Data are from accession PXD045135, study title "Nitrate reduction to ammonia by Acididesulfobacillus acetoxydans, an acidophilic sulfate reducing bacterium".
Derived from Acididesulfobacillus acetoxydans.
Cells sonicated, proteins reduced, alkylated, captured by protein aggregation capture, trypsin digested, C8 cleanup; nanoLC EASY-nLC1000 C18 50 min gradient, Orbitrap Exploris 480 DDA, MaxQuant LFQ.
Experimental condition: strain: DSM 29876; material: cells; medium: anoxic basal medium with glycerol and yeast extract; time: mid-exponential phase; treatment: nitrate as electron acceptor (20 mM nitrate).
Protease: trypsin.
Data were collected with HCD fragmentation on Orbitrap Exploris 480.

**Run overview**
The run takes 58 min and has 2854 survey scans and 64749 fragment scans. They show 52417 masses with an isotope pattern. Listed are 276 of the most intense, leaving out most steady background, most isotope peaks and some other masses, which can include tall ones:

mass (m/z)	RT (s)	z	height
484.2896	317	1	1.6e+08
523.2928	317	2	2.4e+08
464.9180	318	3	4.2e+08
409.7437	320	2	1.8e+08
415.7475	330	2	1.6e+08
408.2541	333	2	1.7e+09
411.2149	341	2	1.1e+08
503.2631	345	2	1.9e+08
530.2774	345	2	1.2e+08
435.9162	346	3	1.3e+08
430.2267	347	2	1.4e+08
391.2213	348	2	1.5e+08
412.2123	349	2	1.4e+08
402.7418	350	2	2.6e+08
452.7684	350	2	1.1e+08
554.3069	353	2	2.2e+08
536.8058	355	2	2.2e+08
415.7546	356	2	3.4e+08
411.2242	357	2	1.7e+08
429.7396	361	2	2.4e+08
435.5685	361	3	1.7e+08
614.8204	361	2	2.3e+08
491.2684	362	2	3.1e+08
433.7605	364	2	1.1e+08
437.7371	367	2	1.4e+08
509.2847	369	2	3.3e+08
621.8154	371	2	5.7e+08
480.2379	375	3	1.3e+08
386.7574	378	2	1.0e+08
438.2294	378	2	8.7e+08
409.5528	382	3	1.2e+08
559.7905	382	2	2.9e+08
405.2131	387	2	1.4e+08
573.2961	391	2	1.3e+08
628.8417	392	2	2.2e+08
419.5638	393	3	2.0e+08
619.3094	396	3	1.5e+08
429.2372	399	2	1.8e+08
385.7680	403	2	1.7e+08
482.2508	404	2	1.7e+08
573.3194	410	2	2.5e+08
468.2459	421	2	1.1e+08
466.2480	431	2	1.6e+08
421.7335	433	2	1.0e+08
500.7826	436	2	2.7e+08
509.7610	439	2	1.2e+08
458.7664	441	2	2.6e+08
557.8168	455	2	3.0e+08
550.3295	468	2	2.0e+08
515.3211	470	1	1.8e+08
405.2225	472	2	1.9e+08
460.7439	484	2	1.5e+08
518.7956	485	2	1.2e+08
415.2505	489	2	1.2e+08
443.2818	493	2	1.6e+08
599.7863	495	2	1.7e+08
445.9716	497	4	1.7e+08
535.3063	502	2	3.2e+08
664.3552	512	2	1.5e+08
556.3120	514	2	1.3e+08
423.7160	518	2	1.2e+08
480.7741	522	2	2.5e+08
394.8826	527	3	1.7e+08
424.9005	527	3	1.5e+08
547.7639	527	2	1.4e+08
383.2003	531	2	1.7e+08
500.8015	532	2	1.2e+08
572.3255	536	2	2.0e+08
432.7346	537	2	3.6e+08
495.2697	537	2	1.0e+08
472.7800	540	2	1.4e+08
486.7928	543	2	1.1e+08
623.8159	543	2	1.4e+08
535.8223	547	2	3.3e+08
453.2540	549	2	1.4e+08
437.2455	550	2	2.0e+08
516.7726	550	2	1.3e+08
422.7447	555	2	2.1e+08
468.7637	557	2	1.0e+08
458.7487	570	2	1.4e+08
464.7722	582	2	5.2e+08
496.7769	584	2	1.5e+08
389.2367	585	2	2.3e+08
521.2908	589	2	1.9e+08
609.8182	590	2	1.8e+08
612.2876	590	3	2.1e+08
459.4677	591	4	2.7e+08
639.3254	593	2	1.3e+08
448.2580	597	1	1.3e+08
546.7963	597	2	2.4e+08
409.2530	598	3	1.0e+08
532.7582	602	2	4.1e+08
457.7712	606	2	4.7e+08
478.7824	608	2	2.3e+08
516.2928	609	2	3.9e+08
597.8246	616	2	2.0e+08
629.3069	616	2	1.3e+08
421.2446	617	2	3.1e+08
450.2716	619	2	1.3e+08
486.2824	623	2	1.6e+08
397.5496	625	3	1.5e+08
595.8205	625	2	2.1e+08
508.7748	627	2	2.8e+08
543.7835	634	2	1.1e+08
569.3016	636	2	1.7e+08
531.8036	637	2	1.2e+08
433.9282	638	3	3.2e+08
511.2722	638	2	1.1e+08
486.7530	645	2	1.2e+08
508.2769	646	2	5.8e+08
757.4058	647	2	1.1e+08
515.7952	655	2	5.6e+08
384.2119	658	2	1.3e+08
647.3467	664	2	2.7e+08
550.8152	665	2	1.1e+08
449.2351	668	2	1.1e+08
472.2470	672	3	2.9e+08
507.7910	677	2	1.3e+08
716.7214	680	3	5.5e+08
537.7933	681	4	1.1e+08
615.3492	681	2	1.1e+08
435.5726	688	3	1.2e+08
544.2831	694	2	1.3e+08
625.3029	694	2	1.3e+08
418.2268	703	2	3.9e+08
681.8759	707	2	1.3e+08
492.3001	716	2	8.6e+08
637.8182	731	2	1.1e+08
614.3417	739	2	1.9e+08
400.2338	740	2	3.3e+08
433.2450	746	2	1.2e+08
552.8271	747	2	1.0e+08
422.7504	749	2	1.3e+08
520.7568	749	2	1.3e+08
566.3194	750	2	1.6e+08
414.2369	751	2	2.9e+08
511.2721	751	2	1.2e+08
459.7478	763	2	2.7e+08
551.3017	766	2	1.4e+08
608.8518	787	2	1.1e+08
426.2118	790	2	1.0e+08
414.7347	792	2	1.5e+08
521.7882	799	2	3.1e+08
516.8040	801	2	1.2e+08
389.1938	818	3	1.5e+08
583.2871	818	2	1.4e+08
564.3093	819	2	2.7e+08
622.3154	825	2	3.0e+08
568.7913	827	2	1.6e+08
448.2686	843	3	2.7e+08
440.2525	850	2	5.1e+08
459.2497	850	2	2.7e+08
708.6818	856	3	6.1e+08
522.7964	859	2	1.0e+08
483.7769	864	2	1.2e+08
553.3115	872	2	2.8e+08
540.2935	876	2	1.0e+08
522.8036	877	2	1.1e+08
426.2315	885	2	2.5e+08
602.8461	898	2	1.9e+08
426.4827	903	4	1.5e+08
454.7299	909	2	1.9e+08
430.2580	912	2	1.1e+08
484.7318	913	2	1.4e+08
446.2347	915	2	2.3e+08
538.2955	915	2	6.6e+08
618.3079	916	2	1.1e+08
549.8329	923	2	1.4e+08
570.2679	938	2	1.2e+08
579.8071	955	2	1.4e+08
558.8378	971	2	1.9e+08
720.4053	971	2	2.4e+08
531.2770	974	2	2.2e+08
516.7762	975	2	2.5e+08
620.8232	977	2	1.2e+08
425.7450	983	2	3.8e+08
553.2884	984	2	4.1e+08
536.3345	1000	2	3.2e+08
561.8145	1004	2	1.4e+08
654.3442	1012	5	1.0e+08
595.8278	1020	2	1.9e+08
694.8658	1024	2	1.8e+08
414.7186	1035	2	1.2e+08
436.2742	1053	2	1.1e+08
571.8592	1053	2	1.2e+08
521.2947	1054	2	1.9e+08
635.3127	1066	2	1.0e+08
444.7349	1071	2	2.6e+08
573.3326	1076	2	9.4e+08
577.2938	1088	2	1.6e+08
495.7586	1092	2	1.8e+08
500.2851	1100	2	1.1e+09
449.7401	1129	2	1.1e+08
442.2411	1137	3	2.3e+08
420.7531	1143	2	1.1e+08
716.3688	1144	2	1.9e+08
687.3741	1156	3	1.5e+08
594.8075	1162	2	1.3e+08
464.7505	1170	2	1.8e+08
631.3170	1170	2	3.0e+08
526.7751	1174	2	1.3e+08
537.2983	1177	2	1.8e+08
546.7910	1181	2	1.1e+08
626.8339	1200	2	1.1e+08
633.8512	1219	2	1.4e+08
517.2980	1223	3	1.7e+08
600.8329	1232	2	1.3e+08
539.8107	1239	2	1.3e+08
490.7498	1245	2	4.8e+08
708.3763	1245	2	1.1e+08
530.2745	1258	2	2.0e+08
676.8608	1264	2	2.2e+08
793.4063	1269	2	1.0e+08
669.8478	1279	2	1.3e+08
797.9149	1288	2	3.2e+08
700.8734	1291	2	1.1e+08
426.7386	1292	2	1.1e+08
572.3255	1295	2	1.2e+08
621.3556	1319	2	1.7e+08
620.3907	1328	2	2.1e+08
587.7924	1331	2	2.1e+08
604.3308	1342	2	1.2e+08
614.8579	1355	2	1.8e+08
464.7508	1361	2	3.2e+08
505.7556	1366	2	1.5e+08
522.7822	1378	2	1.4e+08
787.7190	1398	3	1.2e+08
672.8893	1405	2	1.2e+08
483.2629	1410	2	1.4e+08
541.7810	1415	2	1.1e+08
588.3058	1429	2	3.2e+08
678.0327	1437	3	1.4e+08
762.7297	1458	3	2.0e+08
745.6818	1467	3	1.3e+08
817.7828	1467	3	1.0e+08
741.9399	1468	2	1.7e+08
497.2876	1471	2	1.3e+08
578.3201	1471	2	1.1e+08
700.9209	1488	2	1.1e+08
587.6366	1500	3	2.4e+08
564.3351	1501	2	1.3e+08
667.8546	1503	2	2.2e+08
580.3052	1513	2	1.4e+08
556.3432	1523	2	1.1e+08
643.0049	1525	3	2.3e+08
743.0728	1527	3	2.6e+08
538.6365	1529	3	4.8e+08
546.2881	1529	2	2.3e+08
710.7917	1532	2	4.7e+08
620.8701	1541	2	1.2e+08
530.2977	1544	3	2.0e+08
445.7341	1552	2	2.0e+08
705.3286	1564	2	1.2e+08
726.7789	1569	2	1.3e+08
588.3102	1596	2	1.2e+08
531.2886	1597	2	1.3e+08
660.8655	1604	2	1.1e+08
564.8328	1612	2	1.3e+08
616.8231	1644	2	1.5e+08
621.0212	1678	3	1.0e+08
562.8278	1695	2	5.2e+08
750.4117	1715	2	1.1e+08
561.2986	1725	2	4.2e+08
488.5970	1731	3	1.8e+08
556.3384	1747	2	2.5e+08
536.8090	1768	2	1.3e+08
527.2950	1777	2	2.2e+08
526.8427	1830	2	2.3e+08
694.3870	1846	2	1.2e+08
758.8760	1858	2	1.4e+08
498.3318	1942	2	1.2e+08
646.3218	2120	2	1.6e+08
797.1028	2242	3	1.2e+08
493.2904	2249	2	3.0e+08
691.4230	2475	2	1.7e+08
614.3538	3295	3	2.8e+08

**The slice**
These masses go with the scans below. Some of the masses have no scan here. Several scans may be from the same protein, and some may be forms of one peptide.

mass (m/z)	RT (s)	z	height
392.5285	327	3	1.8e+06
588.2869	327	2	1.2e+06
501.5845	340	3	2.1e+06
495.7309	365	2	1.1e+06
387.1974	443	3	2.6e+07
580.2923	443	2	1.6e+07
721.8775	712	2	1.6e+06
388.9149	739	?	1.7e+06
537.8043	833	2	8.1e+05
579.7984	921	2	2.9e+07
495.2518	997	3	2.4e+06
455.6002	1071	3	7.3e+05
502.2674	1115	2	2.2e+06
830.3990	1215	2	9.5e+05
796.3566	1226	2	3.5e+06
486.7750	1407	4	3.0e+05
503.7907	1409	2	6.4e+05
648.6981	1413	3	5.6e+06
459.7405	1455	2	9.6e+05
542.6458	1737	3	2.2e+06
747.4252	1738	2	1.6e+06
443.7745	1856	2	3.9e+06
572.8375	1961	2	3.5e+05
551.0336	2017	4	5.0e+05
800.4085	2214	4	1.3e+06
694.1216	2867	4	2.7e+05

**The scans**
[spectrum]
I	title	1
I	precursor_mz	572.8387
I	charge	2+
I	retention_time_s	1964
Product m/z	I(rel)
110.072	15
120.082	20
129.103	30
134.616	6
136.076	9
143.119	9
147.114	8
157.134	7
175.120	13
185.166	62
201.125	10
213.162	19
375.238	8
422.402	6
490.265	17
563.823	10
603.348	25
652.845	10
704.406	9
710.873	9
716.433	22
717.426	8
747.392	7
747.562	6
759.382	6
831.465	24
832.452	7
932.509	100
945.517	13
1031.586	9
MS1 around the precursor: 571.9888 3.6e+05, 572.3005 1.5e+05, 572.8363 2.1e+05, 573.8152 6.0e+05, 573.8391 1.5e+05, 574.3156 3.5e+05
Fragment ions: 175.120 (y1), 375.238 (y3), 490.265 (y4), 603.348 (y5), 716.433 (y6), 831.465 (y7), 932.509 (y8), 1031.586 (y9), 213.162 (b2), 185.166 (a2), 563.823 (prec-H2O++), 201.125 (int. VT)
Proposed sequence: LVTDLLDLSR
Confidence in the match: 99%
Alternative assignments: none
From: histidine kinase (DEACI_0987, A0A8S0Y273)

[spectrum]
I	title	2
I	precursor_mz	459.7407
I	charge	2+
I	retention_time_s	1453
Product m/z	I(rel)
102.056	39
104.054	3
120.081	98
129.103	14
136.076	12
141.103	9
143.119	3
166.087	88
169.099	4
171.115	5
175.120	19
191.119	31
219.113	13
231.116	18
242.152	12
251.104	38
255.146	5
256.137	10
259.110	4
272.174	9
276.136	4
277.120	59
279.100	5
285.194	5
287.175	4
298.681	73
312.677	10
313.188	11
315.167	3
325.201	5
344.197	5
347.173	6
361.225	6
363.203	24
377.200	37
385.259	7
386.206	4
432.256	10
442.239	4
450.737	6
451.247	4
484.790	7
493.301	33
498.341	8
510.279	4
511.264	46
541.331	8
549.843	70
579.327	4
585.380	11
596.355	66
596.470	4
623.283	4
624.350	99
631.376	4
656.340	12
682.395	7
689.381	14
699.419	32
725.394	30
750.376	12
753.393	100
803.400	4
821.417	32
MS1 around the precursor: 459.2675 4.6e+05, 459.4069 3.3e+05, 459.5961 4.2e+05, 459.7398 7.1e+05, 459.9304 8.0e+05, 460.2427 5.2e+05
Fragment ions: 166.087 (y1), 750.376 (y6), 821.417 (y7), 169.099 (b2), 325.201 (b3), 511.264 (b5), 256.137 (b5++), 624.350 (b6), 312.677 (b6++), 753.393 (b7), 377.200 (b7++), 277.120 (y2-H2O), 803.400 (y7-H2O), 219.113 (b4-NH3++), 141.103 (a2), 596.355 (a6), 725.394 (a7), 450.737 (prec-H2O++), 143.119 (int. GI-CO), 171.115 (int. GI), 102.056 (imm. E), 120.081 (imm. F)
Proposed sequence: PAREGIEF
Confidence in the match: 98%
Alternative assignments: none
From: Cob(I)alamin adenosyltransferase (DEACI_1896, A0A8S0WFP7)

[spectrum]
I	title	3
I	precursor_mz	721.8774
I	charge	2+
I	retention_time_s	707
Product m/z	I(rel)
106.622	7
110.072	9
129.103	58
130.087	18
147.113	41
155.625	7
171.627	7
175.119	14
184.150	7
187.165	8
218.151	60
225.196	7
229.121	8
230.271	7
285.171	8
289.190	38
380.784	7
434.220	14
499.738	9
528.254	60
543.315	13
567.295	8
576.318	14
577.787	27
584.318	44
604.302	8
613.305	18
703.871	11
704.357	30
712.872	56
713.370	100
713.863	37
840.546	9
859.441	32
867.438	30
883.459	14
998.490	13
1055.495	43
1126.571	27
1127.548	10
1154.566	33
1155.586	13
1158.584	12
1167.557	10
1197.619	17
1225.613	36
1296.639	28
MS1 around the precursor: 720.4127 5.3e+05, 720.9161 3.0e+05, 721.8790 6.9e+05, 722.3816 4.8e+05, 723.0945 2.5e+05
Fragment ions: 147.113 (y1), 218.151 (y2), 289.190 (y3), 576.318 (y6), 859.441 (y9), 1158.584 (y12), 285.171 (b2), 584.318 (b5), 867.438 (b8), 434.220 (b8++), 998.490 (b9), 499.738 (b9++), 1055.495 (b10), 528.254 (b10++), 1154.566 (b11), 577.787 (b11++), 1225.613 (b12), 613.305 (b12++), 1296.639 (b13), 129.103 (y1-H2O), 130.087 (y1-NH3), 567.295 (b5-NH3), 604.302 (b12-H2O++), 1126.571 (a11), 712.872 (prec-H2O++), 713.370 (prec-NH3++)
Proposed sequence: QRGIEPGEMGVAAK
Confidence in the match: 99%
Alternative assignments: none
From: Uncharacterized protein (DEACI_0353, A0A8S0W4J8)

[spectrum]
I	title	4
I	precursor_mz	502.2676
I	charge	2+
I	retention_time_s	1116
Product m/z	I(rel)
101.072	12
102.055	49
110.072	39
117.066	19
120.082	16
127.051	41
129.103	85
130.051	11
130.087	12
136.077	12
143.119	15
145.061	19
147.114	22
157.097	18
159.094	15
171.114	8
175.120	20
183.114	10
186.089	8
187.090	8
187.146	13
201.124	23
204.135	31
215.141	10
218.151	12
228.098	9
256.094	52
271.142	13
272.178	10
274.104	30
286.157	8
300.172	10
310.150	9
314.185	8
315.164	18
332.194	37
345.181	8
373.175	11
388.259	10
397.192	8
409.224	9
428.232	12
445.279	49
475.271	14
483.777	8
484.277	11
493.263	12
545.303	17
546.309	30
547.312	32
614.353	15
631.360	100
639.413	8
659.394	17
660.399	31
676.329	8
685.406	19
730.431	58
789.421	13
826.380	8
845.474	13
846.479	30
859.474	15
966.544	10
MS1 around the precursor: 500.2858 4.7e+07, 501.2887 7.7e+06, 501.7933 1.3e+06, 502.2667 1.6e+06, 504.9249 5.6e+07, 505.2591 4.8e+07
Fragment ions: 147.114 (y1), 204.135 (y2), 332.194 (y3), 445.279 (y4), 631.360 (y5), 730.431 (y6), 859.474 (y7), 145.061 (b2), 274.104 (b3), 373.175 (b4), 129.103 (y1-H2O), 130.087 (y1-NH3), 314.185 (y3-H2O), 315.164 (y3-NH3), 127.051 (b2-H2O), 256.094 (b3-H2O), 117.066 (a2), 345.181 (a4), 493.263 (prec-H2O++), 186.089 (int. QG), 272.178 (int. WL-CO), 286.157 (int. VW), 300.172 (int. WL), 428.232 (int. WLQ), 101.072 (imm. Q), 102.055 (imm. E), 159.094 (imm. W)
Proposed sequence: GSEVWLQGK
Confidence in the match: 99%
Alternative assignments: none
From: 3-phosphoshikimate 1-carboxyvinyltransferase (aroA, A0A8S0W8S4)

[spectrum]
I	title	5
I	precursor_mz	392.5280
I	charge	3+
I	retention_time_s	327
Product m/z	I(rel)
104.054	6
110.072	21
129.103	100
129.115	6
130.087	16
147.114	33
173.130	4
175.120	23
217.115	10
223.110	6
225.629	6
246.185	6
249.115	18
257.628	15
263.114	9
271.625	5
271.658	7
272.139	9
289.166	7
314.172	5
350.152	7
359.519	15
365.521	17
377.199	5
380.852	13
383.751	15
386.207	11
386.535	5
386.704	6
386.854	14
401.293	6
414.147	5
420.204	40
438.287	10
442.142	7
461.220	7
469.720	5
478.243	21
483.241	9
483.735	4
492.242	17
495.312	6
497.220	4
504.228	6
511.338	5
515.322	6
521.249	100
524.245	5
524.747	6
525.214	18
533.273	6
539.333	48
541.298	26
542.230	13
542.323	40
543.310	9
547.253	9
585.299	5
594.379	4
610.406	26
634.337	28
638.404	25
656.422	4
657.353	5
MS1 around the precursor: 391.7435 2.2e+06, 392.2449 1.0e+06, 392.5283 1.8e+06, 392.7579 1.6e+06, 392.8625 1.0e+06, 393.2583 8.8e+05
Fragment ions: 175.120 (y1), 289.166 (y2), 420.204 (y3), 521.249 (y4), 634.337 (y5), 386.207 (y6++), 524.245 (y8++), 542.230 (b4), 271.625 (b4++), 272.139 (y2-NH3), 504.228 (y4-NH3), 377.199 (y6-H2O++), 492.242 (y8-CH4SO++), 478.243 (b4-CH4SO), 525.214 (b4-NH3), 263.114 (b4-NH3++), 386.854 (prec-NH3+++), 414.147 (int. M[Oxidation]EH), 483.241 (int. HLTM), 104.054 (imm. M), 110.072 (imm. H), 129.115 (imm. R), 524.747 (y8++ isotope)
Proposed sequence: KM[Oxidation]EHLTMNR
Confidence in the match: 99%
Alternative assignments: none
From: Uncharacterized protein (DEACI_0353, A0A8S0W4J8)

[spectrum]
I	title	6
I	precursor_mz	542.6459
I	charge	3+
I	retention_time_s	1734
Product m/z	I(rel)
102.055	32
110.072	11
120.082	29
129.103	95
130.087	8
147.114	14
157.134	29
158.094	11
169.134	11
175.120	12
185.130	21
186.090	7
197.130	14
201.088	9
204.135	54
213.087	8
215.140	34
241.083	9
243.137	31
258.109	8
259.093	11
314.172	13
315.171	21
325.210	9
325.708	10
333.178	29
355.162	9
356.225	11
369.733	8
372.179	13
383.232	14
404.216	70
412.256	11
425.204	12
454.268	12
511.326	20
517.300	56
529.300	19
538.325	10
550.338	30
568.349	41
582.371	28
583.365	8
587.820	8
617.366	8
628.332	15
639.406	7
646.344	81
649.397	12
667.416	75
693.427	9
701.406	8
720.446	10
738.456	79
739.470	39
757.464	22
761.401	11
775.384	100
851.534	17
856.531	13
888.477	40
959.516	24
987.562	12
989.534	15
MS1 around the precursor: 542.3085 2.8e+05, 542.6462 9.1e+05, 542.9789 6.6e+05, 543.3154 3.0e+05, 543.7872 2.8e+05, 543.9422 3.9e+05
Fragment ions: 147.114 (y1), 204.135 (y2), 333.178 (y3), 404.216 (y4), 517.300 (y5), 646.344 (y6), 775.384 (y7), 888.477 (y8), 959.516 (y9), 568.349 (b6), 667.416 (b7), 738.456 (b8), 369.733 (b8++), 851.534 (b9), 130.087 (y1-NH3), 315.171 (y3-H2O), 628.332 (y6-H2O), 550.338 (b6-H2O), 325.210 (b7-H2O++), 720.446 (b8-H2O), 129.103 (a2), 157.134 (int. AL-CO), 169.134 (int. PV-CO), 185.130 (int. AL), 197.130 (int. PV), 201.088 (int. AE), 215.140 (int. LE-CO), 241.083 (int. EE-H2O), 243.137 (int. LE), 258.109 (int. AEG), 259.093 (int. EE), 314.172 (int. ALE), 372.179 (int. LEE), 383.232 (int. PVSV), 412.256 (int. KPVS), 454.268 (int. PVSVA), 102.055 (imm. E)
Proposed sequence: GVKPVSVALEEIAEGK
Confidence in the match: 99%
Alternative assignments: none
From: DNA-directed RNA polymerase subunit omega (rpoZ, A0A8S0WHP3)

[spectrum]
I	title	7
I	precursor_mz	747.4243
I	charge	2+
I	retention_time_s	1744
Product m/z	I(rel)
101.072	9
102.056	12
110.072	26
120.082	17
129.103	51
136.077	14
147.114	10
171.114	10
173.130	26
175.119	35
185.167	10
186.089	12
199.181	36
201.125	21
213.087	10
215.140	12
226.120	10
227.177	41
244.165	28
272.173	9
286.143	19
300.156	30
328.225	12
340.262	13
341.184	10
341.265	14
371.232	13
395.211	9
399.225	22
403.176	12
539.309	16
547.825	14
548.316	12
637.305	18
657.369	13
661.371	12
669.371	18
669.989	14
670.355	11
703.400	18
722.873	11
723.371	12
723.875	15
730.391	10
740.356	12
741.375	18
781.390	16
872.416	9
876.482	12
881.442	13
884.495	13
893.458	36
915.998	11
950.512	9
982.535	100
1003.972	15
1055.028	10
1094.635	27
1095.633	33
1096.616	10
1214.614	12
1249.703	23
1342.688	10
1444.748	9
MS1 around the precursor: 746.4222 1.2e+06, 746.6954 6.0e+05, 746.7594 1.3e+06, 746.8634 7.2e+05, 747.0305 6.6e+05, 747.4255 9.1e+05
Fragment ions: 175.119 (y1), 657.369 (y6), 982.535 (y9), 548.316 (y10++), 300.156 (b3), 399.225 (b4), 539.309 (y10-H2O++), 876.482 (b9-H2O), 371.232 (a4), 286.143 (int. EVG), 102.056 (imm. E)
Proposed sequence: GEIVLPEVGINPTR
Confidence in the match: 90%
Alternative assignments: none
From: 3-phosphoshikimate 1-carboxyvinyltransferase (aroA, A0A8S0W8S4)

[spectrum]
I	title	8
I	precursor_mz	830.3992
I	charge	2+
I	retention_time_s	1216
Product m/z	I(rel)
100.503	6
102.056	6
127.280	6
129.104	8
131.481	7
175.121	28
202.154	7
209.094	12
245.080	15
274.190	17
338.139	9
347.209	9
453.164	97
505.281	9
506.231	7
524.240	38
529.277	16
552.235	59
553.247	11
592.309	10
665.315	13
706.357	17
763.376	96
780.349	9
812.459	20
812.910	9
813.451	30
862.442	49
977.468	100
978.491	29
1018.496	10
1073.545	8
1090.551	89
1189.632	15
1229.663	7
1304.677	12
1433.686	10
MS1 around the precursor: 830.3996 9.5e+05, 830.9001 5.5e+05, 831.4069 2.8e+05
Fragment ions: 175.121 (y1), 347.209 (y3), 505.281 (y5), 592.309 (y6), 706.357 (y7), 763.376 (y8), 862.442 (y9), 977.468 (y10), 1090.551 (y11), 1189.632 (y12), 1304.677 (y13), 1433.686 (y14), 1073.545 (y11-NH3), 209.094 (b2-H2O), 338.139 (b3-H2O), 453.164 (b4-H2O), 552.235 (b5-H2O), 665.315 (b6-H2O), 780.349 (b7-H2O), 102.056 (a1), 245.080 (int. ED)
Proposed sequence: EPEDVLDVGNSGTTAR
Confidence in the match: 99%
Alternative assignments: none
From: 3-phosphoshikimate 1-carboxyvinyltransferase (aroA, A0A8S0W8S4)

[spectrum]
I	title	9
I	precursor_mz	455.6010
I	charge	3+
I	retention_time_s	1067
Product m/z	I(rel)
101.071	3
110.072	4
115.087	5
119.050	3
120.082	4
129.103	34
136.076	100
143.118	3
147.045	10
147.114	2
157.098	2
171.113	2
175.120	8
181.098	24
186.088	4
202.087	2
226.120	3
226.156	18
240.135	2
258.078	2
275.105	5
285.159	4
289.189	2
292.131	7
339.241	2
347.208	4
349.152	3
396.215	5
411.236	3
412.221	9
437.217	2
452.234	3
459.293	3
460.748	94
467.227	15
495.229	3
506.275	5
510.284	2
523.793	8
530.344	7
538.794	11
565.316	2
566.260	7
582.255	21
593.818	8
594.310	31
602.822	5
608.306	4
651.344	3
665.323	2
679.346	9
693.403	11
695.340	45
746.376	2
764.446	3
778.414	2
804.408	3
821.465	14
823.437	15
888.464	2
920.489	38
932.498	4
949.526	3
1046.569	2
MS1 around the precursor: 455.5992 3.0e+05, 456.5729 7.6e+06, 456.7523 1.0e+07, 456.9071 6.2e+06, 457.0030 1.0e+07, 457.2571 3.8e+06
Fragment ions: 147.114 (y1), 289.189 (y3), 459.293 (y5), 538.794 (b10++), 129.103 (y1-H2O), 412.221 (b4-H2O), 565.316 (b11-H2O++), 136.076 (imm. Y)
Proposed sequence: VDSKYTLVVAAAK
Confidence in the match: 90%
Alternative assignments: none
From: DNA-directed RNA polymerase subunit omega (rpoZ, A0A8S0WHP3)
Likely also present: YQGVPKLDYER [z=3] - 175.120 (y1), 292.131 (b2), 349.152 (b3), 467.227 (y3), 582.255 (y4), 695.340 (y5), 920.489 (y7)

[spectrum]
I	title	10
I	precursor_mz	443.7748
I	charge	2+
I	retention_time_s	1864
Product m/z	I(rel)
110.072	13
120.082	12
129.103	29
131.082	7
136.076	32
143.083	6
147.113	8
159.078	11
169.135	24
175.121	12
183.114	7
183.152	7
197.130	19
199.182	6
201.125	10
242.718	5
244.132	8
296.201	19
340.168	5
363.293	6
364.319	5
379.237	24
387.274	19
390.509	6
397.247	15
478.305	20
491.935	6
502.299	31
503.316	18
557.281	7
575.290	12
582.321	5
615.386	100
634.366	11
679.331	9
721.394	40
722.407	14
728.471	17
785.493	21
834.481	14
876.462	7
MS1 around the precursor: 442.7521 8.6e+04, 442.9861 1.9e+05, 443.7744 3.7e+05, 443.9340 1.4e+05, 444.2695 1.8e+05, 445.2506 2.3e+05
Fragment ions: 175.121 (y1), 387.274 (y3), 502.299 (y4), 615.386 (y5), 728.471 (y6), 785.493 (y7), 159.078 (b2), 131.082 (a2)
Proposed sequence: TGILDVLR
Confidence in the match: 99%
Alternative assignments: none
From: 3-phosphoshikimate 1-carboxyvinyltransferase (aroA, A0A8S0W8S4)

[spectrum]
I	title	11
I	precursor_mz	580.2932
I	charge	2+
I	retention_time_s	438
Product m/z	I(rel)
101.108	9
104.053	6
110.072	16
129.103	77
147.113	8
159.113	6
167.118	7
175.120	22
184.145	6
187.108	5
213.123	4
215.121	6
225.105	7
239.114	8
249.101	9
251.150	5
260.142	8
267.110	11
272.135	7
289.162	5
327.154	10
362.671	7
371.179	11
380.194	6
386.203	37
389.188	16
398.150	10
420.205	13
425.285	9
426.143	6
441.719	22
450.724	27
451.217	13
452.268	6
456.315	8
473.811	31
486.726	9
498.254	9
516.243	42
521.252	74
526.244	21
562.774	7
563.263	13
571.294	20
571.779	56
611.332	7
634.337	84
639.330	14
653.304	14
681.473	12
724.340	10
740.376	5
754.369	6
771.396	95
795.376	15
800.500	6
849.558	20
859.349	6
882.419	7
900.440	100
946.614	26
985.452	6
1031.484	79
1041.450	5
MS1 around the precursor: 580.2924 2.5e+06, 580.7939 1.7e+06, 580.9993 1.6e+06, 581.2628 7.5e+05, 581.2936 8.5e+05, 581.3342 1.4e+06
Against scan 5, this peptide measures about 15.99 Da lighter. The peaks in common include scan 5's y1, y2, y3, y4, y5 and y6++. Shifted by that mass, divided by the ion's charge: that scan's b4 to 526.244, y8++ to 516.243.
Fragment ions: 175.120 (y1), 289.162 (y2), 420.205 (y3), 521.252 (y4), 634.337 (y5), 771.396 (y6), 386.203 (y6++), 900.440 (y7), 450.724 (y7++), 1031.484 (y8), 516.243 (y8++), 260.142 (b2), 389.188 (b3), 526.244 (b4), 639.330 (b5), 740.376 (b6), 272.135 (y2-NH3), 754.369 (y6-NH3), 441.719 (y7-H2O++), 371.179 (b3-H2O), 101.108 (a1), 498.254 (a4), 611.332 (a5), 571.779 (prec-NH3++), 249.101 (int. EH-H2O), 251.150 (int. HL), 267.110 (int. EH), 380.194 (int. EHL), 398.150 (int. MEH), 104.053 (imm. M), 110.072 (imm. H)
Proposed sequence: KMEHLTMNR
Confidence in the match: 99%
Alternative assignments: none
From: Uncharacterized protein (DEACI_0353, A0A8S0W4J8)
Likely also present: THTANQAAPPAPKPIVK [z=3] - 147.113 (y1), 239.114 (b2), 653.304 (b6), 681.473 (y6), 724.340 (b7), 795.376 (b8), 849.558 (y8), 946.614 (y9)

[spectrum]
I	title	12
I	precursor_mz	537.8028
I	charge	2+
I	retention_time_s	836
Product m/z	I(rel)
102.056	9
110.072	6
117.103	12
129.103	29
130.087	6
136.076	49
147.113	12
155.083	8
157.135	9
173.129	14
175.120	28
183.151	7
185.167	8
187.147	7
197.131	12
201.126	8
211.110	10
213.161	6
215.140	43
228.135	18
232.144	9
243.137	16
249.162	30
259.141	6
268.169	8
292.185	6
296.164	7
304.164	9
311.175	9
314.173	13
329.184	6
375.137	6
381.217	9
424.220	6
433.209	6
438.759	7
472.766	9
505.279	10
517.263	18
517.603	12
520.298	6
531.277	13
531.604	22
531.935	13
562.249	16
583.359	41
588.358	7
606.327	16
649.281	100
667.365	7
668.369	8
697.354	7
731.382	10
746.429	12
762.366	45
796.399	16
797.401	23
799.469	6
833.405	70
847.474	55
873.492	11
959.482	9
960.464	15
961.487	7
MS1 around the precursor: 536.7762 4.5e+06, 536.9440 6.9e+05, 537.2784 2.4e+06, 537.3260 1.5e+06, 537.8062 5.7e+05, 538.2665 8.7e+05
Fragment ions: 175.120 (y1), 583.359 (y5), 292.185 (y5++), 746.429 (y6), 847.474 (y7), 228.135 (b2), 329.184 (b3), 259.141 (y2-NH3), 211.110 (b2-NH3), 311.175 (b3-H2O), 136.076 (imm. Y)
Proposed sequence: VQTYPPITR
Confidence in the match: 95%
Alternative assignments: none
From: Uncharacterized protein (DEACI_1126, A0A8S0VW83)
Likely also present: ELALSEEER [z=2] - 243.137 (b2), 304.164 (y2), 314.173 (b3), 433.209 (y3), 562.249 (y4), 649.281 (y5), 762.366 (y6), 833.405 (y7)

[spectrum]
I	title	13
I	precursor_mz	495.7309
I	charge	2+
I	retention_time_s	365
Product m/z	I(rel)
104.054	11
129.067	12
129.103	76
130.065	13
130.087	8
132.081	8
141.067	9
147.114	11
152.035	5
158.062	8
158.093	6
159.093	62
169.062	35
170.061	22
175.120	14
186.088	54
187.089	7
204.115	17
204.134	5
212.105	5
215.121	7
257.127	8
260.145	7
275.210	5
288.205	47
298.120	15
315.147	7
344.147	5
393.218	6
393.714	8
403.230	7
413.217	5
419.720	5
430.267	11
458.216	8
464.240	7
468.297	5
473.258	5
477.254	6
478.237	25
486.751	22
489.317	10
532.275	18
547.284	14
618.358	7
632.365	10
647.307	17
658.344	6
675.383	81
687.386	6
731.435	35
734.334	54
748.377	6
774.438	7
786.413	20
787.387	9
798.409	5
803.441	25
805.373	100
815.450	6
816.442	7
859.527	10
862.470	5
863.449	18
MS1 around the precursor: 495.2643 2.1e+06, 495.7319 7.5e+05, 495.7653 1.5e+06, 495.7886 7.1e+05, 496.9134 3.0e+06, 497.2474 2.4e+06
Fragment ions: 175.120 (y1), 288.205 (y2), 403.230 (y3), 532.275 (y4), 647.307 (y5), 734.334 (y6), 805.373 (y7), 186.088 (b2), 257.127 (b3), 315.147 (y5-H2O++), 458.216 (y8-H2O++), 169.062 (b2-NH3), 158.093 (a2), 187.089 (b2 isotope)
Proposed sequence: GQASDEDIR
Confidence in the match: 99%
Alternative assignments: none
From: Cob(I)alamin adenosyltransferase (DEACI_1896, A0A8S0WFP7)
Likely also present: WQGESVRK [z=2] - 147.114 (y1), 489.317 (y4), 618.358 (y5), 675.383 (y6), 803.441 (y7)

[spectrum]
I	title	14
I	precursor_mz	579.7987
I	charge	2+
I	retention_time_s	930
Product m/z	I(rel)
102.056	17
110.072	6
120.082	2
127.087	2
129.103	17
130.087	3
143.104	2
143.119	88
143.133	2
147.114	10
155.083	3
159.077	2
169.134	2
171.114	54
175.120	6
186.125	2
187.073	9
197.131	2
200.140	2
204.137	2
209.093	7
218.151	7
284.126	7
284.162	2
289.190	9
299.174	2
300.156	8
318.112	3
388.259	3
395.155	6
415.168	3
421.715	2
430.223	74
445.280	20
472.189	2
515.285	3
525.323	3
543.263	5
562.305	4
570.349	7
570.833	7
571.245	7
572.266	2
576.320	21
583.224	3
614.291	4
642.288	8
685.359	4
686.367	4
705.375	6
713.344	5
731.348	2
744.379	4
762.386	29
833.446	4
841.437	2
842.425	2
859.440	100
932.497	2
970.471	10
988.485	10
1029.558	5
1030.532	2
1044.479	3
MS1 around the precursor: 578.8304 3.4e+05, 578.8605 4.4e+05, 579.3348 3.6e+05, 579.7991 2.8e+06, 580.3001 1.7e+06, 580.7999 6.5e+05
Compared with scan 3, this peptide measures about 284.16 Da lighter. Shared peaks include scan 3's y1, y2, y3, y6 and y9. Shifted by that mass: scan 3's b5 to 300.156 (b3 here).
Fragment ions: 147.114 (y1), 218.151 (y2), 289.190 (y3), 388.259 (y4), 445.280 (y5), 576.320 (y6), 762.386 (y8), 859.440 (y9), 430.223 (y9++), 988.485 (y10), 171.114 (b2), 300.156 (b3), 129.103 (y1-H2O), 130.087 (y1-NH3), 200.140 (y2-H2O), 744.379 (y8-H2O), 841.437 (y9-H2O), 421.715 (y9-NH3++), 970.471 (y10-H2O), 143.119 (a2), 127.087 (int. PG-CO), 155.083 (int. PG), 159.077 (int. GE-CO), 187.073 (int. GE), 284.126 (int. EPG), 299.174 (int. GVAA), 318.112 (int. GEM), 415.168 (int. PGEM), 472.189 (int. PGEMG), 102.056 (imm. E)
Proposed sequence: GIEPGEMGVAAK
Confidence in the match: 99%
Alternative assignments: none
From: Uncharacterized protein (DEACI_0353, A0A8S0W4J8)

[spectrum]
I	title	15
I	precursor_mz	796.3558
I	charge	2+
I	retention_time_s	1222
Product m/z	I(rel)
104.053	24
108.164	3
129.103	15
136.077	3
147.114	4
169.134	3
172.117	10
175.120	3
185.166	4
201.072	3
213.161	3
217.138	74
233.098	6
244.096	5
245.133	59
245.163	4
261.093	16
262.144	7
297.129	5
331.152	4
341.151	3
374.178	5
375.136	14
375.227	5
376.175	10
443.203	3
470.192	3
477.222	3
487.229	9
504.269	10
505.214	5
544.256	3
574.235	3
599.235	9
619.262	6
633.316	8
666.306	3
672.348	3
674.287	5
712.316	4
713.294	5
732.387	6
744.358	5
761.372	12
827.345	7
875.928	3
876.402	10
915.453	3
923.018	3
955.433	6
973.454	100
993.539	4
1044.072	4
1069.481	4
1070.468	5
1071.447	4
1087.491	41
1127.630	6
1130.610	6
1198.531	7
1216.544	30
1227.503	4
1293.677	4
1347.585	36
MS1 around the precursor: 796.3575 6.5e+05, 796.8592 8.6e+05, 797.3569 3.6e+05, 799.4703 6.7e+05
Fragment ions: 147.114 (y1), 262.144 (y2), 375.227 (y3), 504.269 (y4), 633.316 (y5), 761.372 (y6), 876.402 (y7), 973.454 (y8), 487.229 (y8++), 1087.491 (y9), 544.256 (y9++), 1216.544 (y10), 1347.585 (y11), 674.287 (y11++), 245.133 (b2), 376.175 (b3), 505.214 (b4), 619.262 (b5), 129.103 (y1-H2O), 744.358 (y6-NH3), 955.433 (y8-H2O), 1069.481 (y9-H2O), 1070.468 (y9-NH3), 1198.531 (y10-H2O), 217.138 (a2), 477.222 (a4), 233.098 (int. ME-CO), 244.096 (int. EN), 261.093 (int. ME), 341.151 (int. ENP), 374.178 (int. LME), 375.136 (int. MEN), 470.192 (int. PDQE), 599.235 (int. PDQEE), 712.316 (int. PDQEEL), 104.053 (imm. M)
Proposed sequence: MLMENPDQEELDK
Confidence in the match: 99%
Alternative assignments: none
From: DNA-directed RNA polymerase subunit omega (rpoZ, A0A8S0WHP3)

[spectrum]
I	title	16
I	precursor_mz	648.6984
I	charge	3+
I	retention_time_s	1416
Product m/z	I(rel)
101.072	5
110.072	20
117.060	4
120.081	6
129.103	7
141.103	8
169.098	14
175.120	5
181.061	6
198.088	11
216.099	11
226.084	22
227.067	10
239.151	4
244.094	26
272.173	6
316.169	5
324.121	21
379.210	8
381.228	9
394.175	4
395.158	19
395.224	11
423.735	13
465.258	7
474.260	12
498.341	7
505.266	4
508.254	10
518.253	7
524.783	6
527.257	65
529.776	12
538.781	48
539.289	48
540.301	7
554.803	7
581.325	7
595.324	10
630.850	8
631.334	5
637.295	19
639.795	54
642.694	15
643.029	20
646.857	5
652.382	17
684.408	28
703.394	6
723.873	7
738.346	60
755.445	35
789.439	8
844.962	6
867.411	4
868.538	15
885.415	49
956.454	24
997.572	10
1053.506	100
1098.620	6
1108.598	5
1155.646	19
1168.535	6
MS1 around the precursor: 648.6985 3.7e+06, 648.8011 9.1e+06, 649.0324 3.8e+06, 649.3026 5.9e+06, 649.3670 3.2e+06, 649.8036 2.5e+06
Fragment ions: 175.120 (y1), 272.173 (y2), 498.341 (y4), 684.408 (y6), 755.445 (y7), 868.538 (y8), 997.572 (y9), 1098.620 (y10), 1155.646 (y11), 646.857 (y12++), 703.394 (y13++), 844.962 (y16++), 652.382 (b6), 789.439 (b7), 395.224 (b7++), 423.735 (b8++), 474.260 (b9++), 538.781 (b10++), 595.324 (b11++), 723.873 (b14++), 239.151 (b2-NH3), 120.081 (b2-NH3++), 465.258 (b9-H2O++), 529.776 (b10-H2O++), 642.694 (prec-H2O+++), 643.029 (prec-NH3+++), 110.072 (imm. H)
Proposed sequence: VRPADLHGTEIAGEIIPR
Confidence in the match: 99%
Alternative assignments: none
From: 3-phosphoshikimate 1-carboxyvinyltransferase (aroA, A0A8S0W8S4)

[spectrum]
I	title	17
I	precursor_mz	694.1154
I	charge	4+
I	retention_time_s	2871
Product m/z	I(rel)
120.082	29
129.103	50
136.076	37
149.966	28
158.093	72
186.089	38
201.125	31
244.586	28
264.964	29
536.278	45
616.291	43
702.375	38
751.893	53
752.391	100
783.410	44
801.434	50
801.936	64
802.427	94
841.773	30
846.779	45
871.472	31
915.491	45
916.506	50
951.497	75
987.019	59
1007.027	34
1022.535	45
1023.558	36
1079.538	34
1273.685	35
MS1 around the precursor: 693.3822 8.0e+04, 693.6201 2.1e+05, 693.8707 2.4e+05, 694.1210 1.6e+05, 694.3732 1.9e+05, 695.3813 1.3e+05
Fragment ions: 536.278 (y4), 801.434 (y6), 1273.685 (y10), 752.391 (y12++), 951.497 (y16++), 987.019 (y17++), 1022.535 (y18++), 186.089 (b2), 129.103 (y1-H2O), 158.093 (a2), 201.125 (int. VT), 136.076 (imm. Y)
Proposed sequence: NASETLIAAADLVTEMVQ[Deamidated]IKHPYEK selected as M+1
Confidence in the match: 90%
Alternative assignments: none
From: Cob(I)alamin adenosyltransferase (DEACI_1896, A0A8S0WFP7)

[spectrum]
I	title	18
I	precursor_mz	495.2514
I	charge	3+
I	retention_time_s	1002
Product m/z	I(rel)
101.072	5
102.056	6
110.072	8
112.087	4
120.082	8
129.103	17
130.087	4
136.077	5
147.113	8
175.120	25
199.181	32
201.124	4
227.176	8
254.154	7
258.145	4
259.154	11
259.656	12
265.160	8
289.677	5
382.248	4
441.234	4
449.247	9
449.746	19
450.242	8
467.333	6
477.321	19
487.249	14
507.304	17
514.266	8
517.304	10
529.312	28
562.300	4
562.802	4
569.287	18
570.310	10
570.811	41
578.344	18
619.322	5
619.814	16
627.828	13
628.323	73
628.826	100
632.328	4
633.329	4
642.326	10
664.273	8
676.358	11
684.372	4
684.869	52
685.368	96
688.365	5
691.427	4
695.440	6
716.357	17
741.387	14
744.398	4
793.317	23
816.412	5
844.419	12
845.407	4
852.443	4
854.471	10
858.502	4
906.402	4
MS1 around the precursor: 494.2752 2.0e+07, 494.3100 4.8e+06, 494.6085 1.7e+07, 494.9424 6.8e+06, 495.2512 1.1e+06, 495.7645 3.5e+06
Fragment ions: 175.120 (y1), 507.304 (y4), 254.154 (y4++), 578.344 (y5), 289.677 (y5++), 691.427 (y6), 664.273 (b6), 793.317 (b7), 906.402 (b8), 569.287 (y10-H2O++), 102.056 (imm. E), 112.087 (imm. R-NH3), 120.082 (imm. F), 136.077 (imm. Y)
Proposed sequence: GRDDYGELAGFKR
Confidence in the match: 90%
Alternative assignments: none
From: Cob(I)alamin adenosyltransferase (DEACI_1896, A0A8S0WFP7)

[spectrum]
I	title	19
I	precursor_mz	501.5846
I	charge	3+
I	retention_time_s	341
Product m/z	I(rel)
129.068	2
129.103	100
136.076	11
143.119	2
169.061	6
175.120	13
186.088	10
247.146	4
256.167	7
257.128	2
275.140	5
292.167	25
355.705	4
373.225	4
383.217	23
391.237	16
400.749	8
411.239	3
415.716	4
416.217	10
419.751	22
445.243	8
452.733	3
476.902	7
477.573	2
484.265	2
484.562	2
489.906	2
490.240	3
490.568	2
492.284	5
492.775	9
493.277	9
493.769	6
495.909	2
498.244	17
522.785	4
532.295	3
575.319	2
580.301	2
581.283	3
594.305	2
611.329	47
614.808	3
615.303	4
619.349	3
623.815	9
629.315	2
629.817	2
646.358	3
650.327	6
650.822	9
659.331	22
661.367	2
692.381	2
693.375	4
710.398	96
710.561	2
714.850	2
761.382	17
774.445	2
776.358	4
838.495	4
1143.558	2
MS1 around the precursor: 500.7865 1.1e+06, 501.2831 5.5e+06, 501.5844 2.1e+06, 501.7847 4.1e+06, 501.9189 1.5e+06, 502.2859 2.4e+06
Against scan 13, this peptide measures about 512.28 Da heavier. Shared peaks include that scan's b2, b3 and y1.
Fragment ions: 175.120 (y1), 400.749 (y6++), 522.785 (y8++), 580.301 (y9++), 623.815 (y10++), 659.331 (y11++), 186.088 (b2), 257.128 (b3), 614.808 (y10-H2O++), 615.303 (y10-NH3++), 650.327 (y11-H2O++), 650.822 (y11-NH3++), 714.850 (y12-NH3++), 169.061 (b2-NH3), 495.909 (prec-NH3+++)
Proposed sequence: GQASDEDIREARR
Confidence in the match: 99%
Alternative assignments: none
From: Cob(I)alamin adenosyltransferase (DEACI_1896, A0A8S0WFP7)

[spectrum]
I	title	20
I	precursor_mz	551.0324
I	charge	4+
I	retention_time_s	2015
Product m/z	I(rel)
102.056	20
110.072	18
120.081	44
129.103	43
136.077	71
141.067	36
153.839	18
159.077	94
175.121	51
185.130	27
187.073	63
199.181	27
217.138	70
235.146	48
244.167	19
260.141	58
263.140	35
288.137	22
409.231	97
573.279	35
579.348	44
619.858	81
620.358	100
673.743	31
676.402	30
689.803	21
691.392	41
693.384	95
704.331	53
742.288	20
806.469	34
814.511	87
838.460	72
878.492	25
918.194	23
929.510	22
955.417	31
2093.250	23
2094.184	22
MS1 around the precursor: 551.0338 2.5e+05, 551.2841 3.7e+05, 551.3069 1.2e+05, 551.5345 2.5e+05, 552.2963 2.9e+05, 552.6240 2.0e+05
Fragment ions: 175.121 (y1), 409.231 (y3), 693.384 (y6), 806.469 (y7), 187.073 (b2), 159.077 (a2), 102.056 (imm. E), 110.072 (imm. H)
Proposed sequence: GESDSDAHELVLAALNGLPHR
Confidence in the match: 90%
Alternative assignments: none
From: Uncharacterized protein (DEACI_0353, A0A8S0W4J8)

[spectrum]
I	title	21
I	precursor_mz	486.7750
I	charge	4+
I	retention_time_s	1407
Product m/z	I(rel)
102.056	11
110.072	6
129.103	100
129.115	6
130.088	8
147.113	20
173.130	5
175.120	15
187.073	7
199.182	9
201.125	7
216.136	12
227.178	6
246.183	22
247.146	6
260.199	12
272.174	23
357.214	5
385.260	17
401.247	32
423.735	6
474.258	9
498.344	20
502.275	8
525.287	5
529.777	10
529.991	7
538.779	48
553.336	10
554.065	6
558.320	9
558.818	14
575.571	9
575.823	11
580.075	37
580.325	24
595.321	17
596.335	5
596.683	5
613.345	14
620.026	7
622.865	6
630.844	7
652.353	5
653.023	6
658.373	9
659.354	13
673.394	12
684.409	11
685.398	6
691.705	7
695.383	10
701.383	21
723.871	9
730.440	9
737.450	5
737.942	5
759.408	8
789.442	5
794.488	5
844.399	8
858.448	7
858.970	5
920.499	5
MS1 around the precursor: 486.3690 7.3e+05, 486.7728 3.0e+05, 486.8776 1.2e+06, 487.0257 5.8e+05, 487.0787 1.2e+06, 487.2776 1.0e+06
Same neutral mass as scan 16, in a different charge state and at about the same time. Recurring here: scan 16's b9++, b10++, b11++, b14++, y1, y2, y4 and y6.
Fragment ions: 175.120 (y1), 272.174 (y2), 385.260 (y3), 498.344 (y4), 684.409 (y6), 789.442 (b7), 423.735 (b8++), 474.258 (b9++), 538.779 (b10++), 595.321 (b11++), 630.844 (b12++), 659.354 (b13++), 723.871 (b14++), 529.777 (b10-H2O++), 102.056 (imm. E), 110.072 (imm. H), 129.115 (imm. R)
Proposed sequence: VRPADLHGTEIAGEIIPR
Confidence in the match: 99%
Alternative assignments: none
From: 3-phosphoshikimate 1-carboxyvinyltransferase (aroA, A0A8S0W8S4)

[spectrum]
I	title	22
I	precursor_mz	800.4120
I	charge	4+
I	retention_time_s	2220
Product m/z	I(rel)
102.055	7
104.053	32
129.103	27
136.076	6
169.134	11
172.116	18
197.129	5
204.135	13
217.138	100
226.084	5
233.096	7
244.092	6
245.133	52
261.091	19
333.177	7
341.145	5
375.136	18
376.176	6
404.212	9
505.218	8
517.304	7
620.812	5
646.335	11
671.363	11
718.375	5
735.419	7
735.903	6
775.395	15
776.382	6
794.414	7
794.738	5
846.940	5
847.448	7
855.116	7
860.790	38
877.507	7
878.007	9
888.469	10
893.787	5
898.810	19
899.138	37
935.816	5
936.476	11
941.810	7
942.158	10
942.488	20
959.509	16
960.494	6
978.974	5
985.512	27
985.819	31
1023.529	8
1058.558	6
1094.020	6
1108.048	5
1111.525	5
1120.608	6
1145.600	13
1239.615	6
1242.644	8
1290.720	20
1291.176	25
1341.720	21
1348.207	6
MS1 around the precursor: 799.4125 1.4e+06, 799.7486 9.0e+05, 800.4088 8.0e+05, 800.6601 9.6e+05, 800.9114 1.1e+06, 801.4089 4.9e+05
Relative to scan 6, the neutral mass is about 1572.70 Da heavier. Recurring here: scan 6's y2, y3, y4, y5, y6, y7, y8 and y9.
Fragment ions: 204.135 (y2), 333.177 (y3), 404.212 (y4), 517.304 (y5), 646.335 (y6), 775.395 (y7), 888.469 (y8), 959.509 (y9), 1058.558 (y10), 1145.600 (y11), 1341.720 (y13), 671.363 (y13++), 735.419 (y14++), 877.507 (y17++), 1120.608 (y21++), 860.790 (y24+++), 898.810 (y25+++), 941.810 (y26+++), 985.512 (y27+++), 245.133 (b2), 376.176 (b3), 505.218 (b4), 129.103 (y1-H2O), 942.488 (y9-NH3), 1111.525 (b20-H2O++), 217.138 (a2), 169.134 (int. PV-CO), 197.129 (int. PV), 226.084 (int. EN-H2O), 233.096 (int. ME-CO), 244.092 (int. EN), 261.091 (int. ME), 341.145 (int. ENP), 375.136 (int. MEN), 102.055 (imm. E), 104.053 (imm. M), 878.007 (y17++ isotope), 899.138 (y25+++ isotope)
Proposed sequence: MLMENPDQEELDKGVKPVSVALEEIAEGK
Confidence in the match: 99%
Alternative assignments: none
From: DNA-directed RNA polymerase subunit omega (rpoZ, A0A8S0WHP3)

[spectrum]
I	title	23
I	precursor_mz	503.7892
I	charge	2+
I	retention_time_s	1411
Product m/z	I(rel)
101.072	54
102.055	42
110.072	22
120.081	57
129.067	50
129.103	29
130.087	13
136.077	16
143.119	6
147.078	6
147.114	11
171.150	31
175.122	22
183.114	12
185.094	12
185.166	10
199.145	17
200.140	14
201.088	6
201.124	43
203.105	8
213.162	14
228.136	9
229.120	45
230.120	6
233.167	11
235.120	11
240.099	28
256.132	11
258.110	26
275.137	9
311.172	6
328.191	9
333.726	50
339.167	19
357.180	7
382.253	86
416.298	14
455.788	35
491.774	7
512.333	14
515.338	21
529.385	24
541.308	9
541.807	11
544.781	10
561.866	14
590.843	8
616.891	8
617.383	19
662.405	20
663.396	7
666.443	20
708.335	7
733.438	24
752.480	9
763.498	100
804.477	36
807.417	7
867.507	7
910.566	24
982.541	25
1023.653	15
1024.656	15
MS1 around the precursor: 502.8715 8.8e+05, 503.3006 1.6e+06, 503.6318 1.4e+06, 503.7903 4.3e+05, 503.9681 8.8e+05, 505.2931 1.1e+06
Fragment ions: 175.122 (y1), 515.338 (y5), 662.405 (y6), 733.438 (y7), 804.477 (y8), 203.105 (b2), 185.094 (b2-H2O), 256.132 (b3-H2O), 120.081 (imm. F)
Proposed sequence: TTAAFGLAVR
Confidence in the match: 90%
Alternative assignments: none
From: Cob(I)alamin adenosyltransferase (DEACI_1896, A0A8S0WFP7)
Likely also present: GAEQVLFPHLIKR [z=3] - 129.067 (b2), 258.110 (b3), 529.385 (y4), 666.443 (y5), 763.498 (y6), 910.566 (y7), 1023.653 (y8)

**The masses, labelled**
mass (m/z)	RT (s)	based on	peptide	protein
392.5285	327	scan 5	KM[Oxidation]EHLTMNR	Uncharacterized protein (A0A8S0W4J8)
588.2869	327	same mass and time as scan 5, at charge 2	KM[Oxidation]EHLTMNR	Uncharacterized protein (A0A8S0W4J8)
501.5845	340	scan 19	GQASDEDIREARR	Cob(I)alamin adenosyltransferase (A0A8S0WFP7)
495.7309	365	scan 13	GQASDEDIR	Cob(I)alamin adenosyltransferase (A0A8S0WFP7)
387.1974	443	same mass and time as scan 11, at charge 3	KMEHLTMNR	Uncharacterized protein (A0A8S0W4J8)
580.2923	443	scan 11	KMEHLTMNR	Uncharacterized protein (A0A8S0W4J8)
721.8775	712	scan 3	QRGIEPGEMGVAAK	Uncharacterized protein (A0A8S0W4J8)
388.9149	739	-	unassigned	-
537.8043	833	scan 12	VQTYPPITR	Uncharacterized protein (A0A8S0VW83)
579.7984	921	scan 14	GIEPGEMGVAAK	Uncharacterized protein (A0A8S0W4J8)
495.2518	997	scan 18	GRDDYGELAGFKR	Cob(I)alamin adenosyltransferase (A0A8S0WFP7)
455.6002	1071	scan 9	VDSKYTLVVAAAK	rpoZ
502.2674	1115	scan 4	GSEVWLQGK	aroA
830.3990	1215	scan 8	EPEDVLDVGNSGTTAR	aroA
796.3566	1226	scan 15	MLMENPDQEELDK	rpoZ
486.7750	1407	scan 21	VRPADLHGTEIAGEIIPR	aroA
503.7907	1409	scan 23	TTAAFGLAVR	Cob(I)alamin adenosyltransferase (A0A8S0WFP7)
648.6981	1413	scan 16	VRPADLHGTEIAGEIIPR	aroA
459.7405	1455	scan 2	PAREGIEF	Cob(I)alamin adenosyltransferase (A0A8S0WFP7)
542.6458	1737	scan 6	GVKPVSVALEEIAEGK	rpoZ
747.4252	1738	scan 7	GEIVLPEVGINPTR	aroA
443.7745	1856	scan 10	TGILDVLR	aroA
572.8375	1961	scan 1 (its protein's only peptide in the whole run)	LVTDLLDLSR	histidine kinase (A0A8S0Y273) (rests on one peptide)
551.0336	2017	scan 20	GESDSDAHELVLAALNGLPHR	Uncharacterized protein (A0A8S0W4J8)
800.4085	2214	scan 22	MLMENPDQEELDKGVKPVSVALEEIAEGK	rpoZ
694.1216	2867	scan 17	NASETLIAAADLVTEMVQ[Deamidated]IKHPYEK selected as M+1	Cob(I)alamin adenosyltransferase (A0A8S0WFP7)

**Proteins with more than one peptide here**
- Scans 2, 13, 17, 18, 19 and 23: 6 peptides of Cob(I)alamin adenosyltransferase (DEACI_1896, A0A8S0WFP7). These scans cover residues 20-29, 45-57, 76-88, 143-167 and 170-177 of its 177 residues.
- Scans 3, 5, 11, 14 and 20: 4 peptides of Uncharacterized protein (DEACI_0353, A0A8S0W4J8). These scans cover residues 85-105, 130-138 and 181-194 of its 250 residues.
- Scans 4, 7, 8, 10, 16 and 21: 5 peptides of 3-phosphoshikimate 1-carboxyvinyltransferase (aroA, A0A8S0W8S4). These scans cover residues 68-76, 83-98, 250-271 and 295-312 of its 429 residues.
- Scans 6, 9, 15 and 22: 4 peptides of DNA-directed RNA polymerase subunit omega (rpoZ, A0A8S0WHP3). These scans cover residues 13-25 and 29-57 of its 68 residues.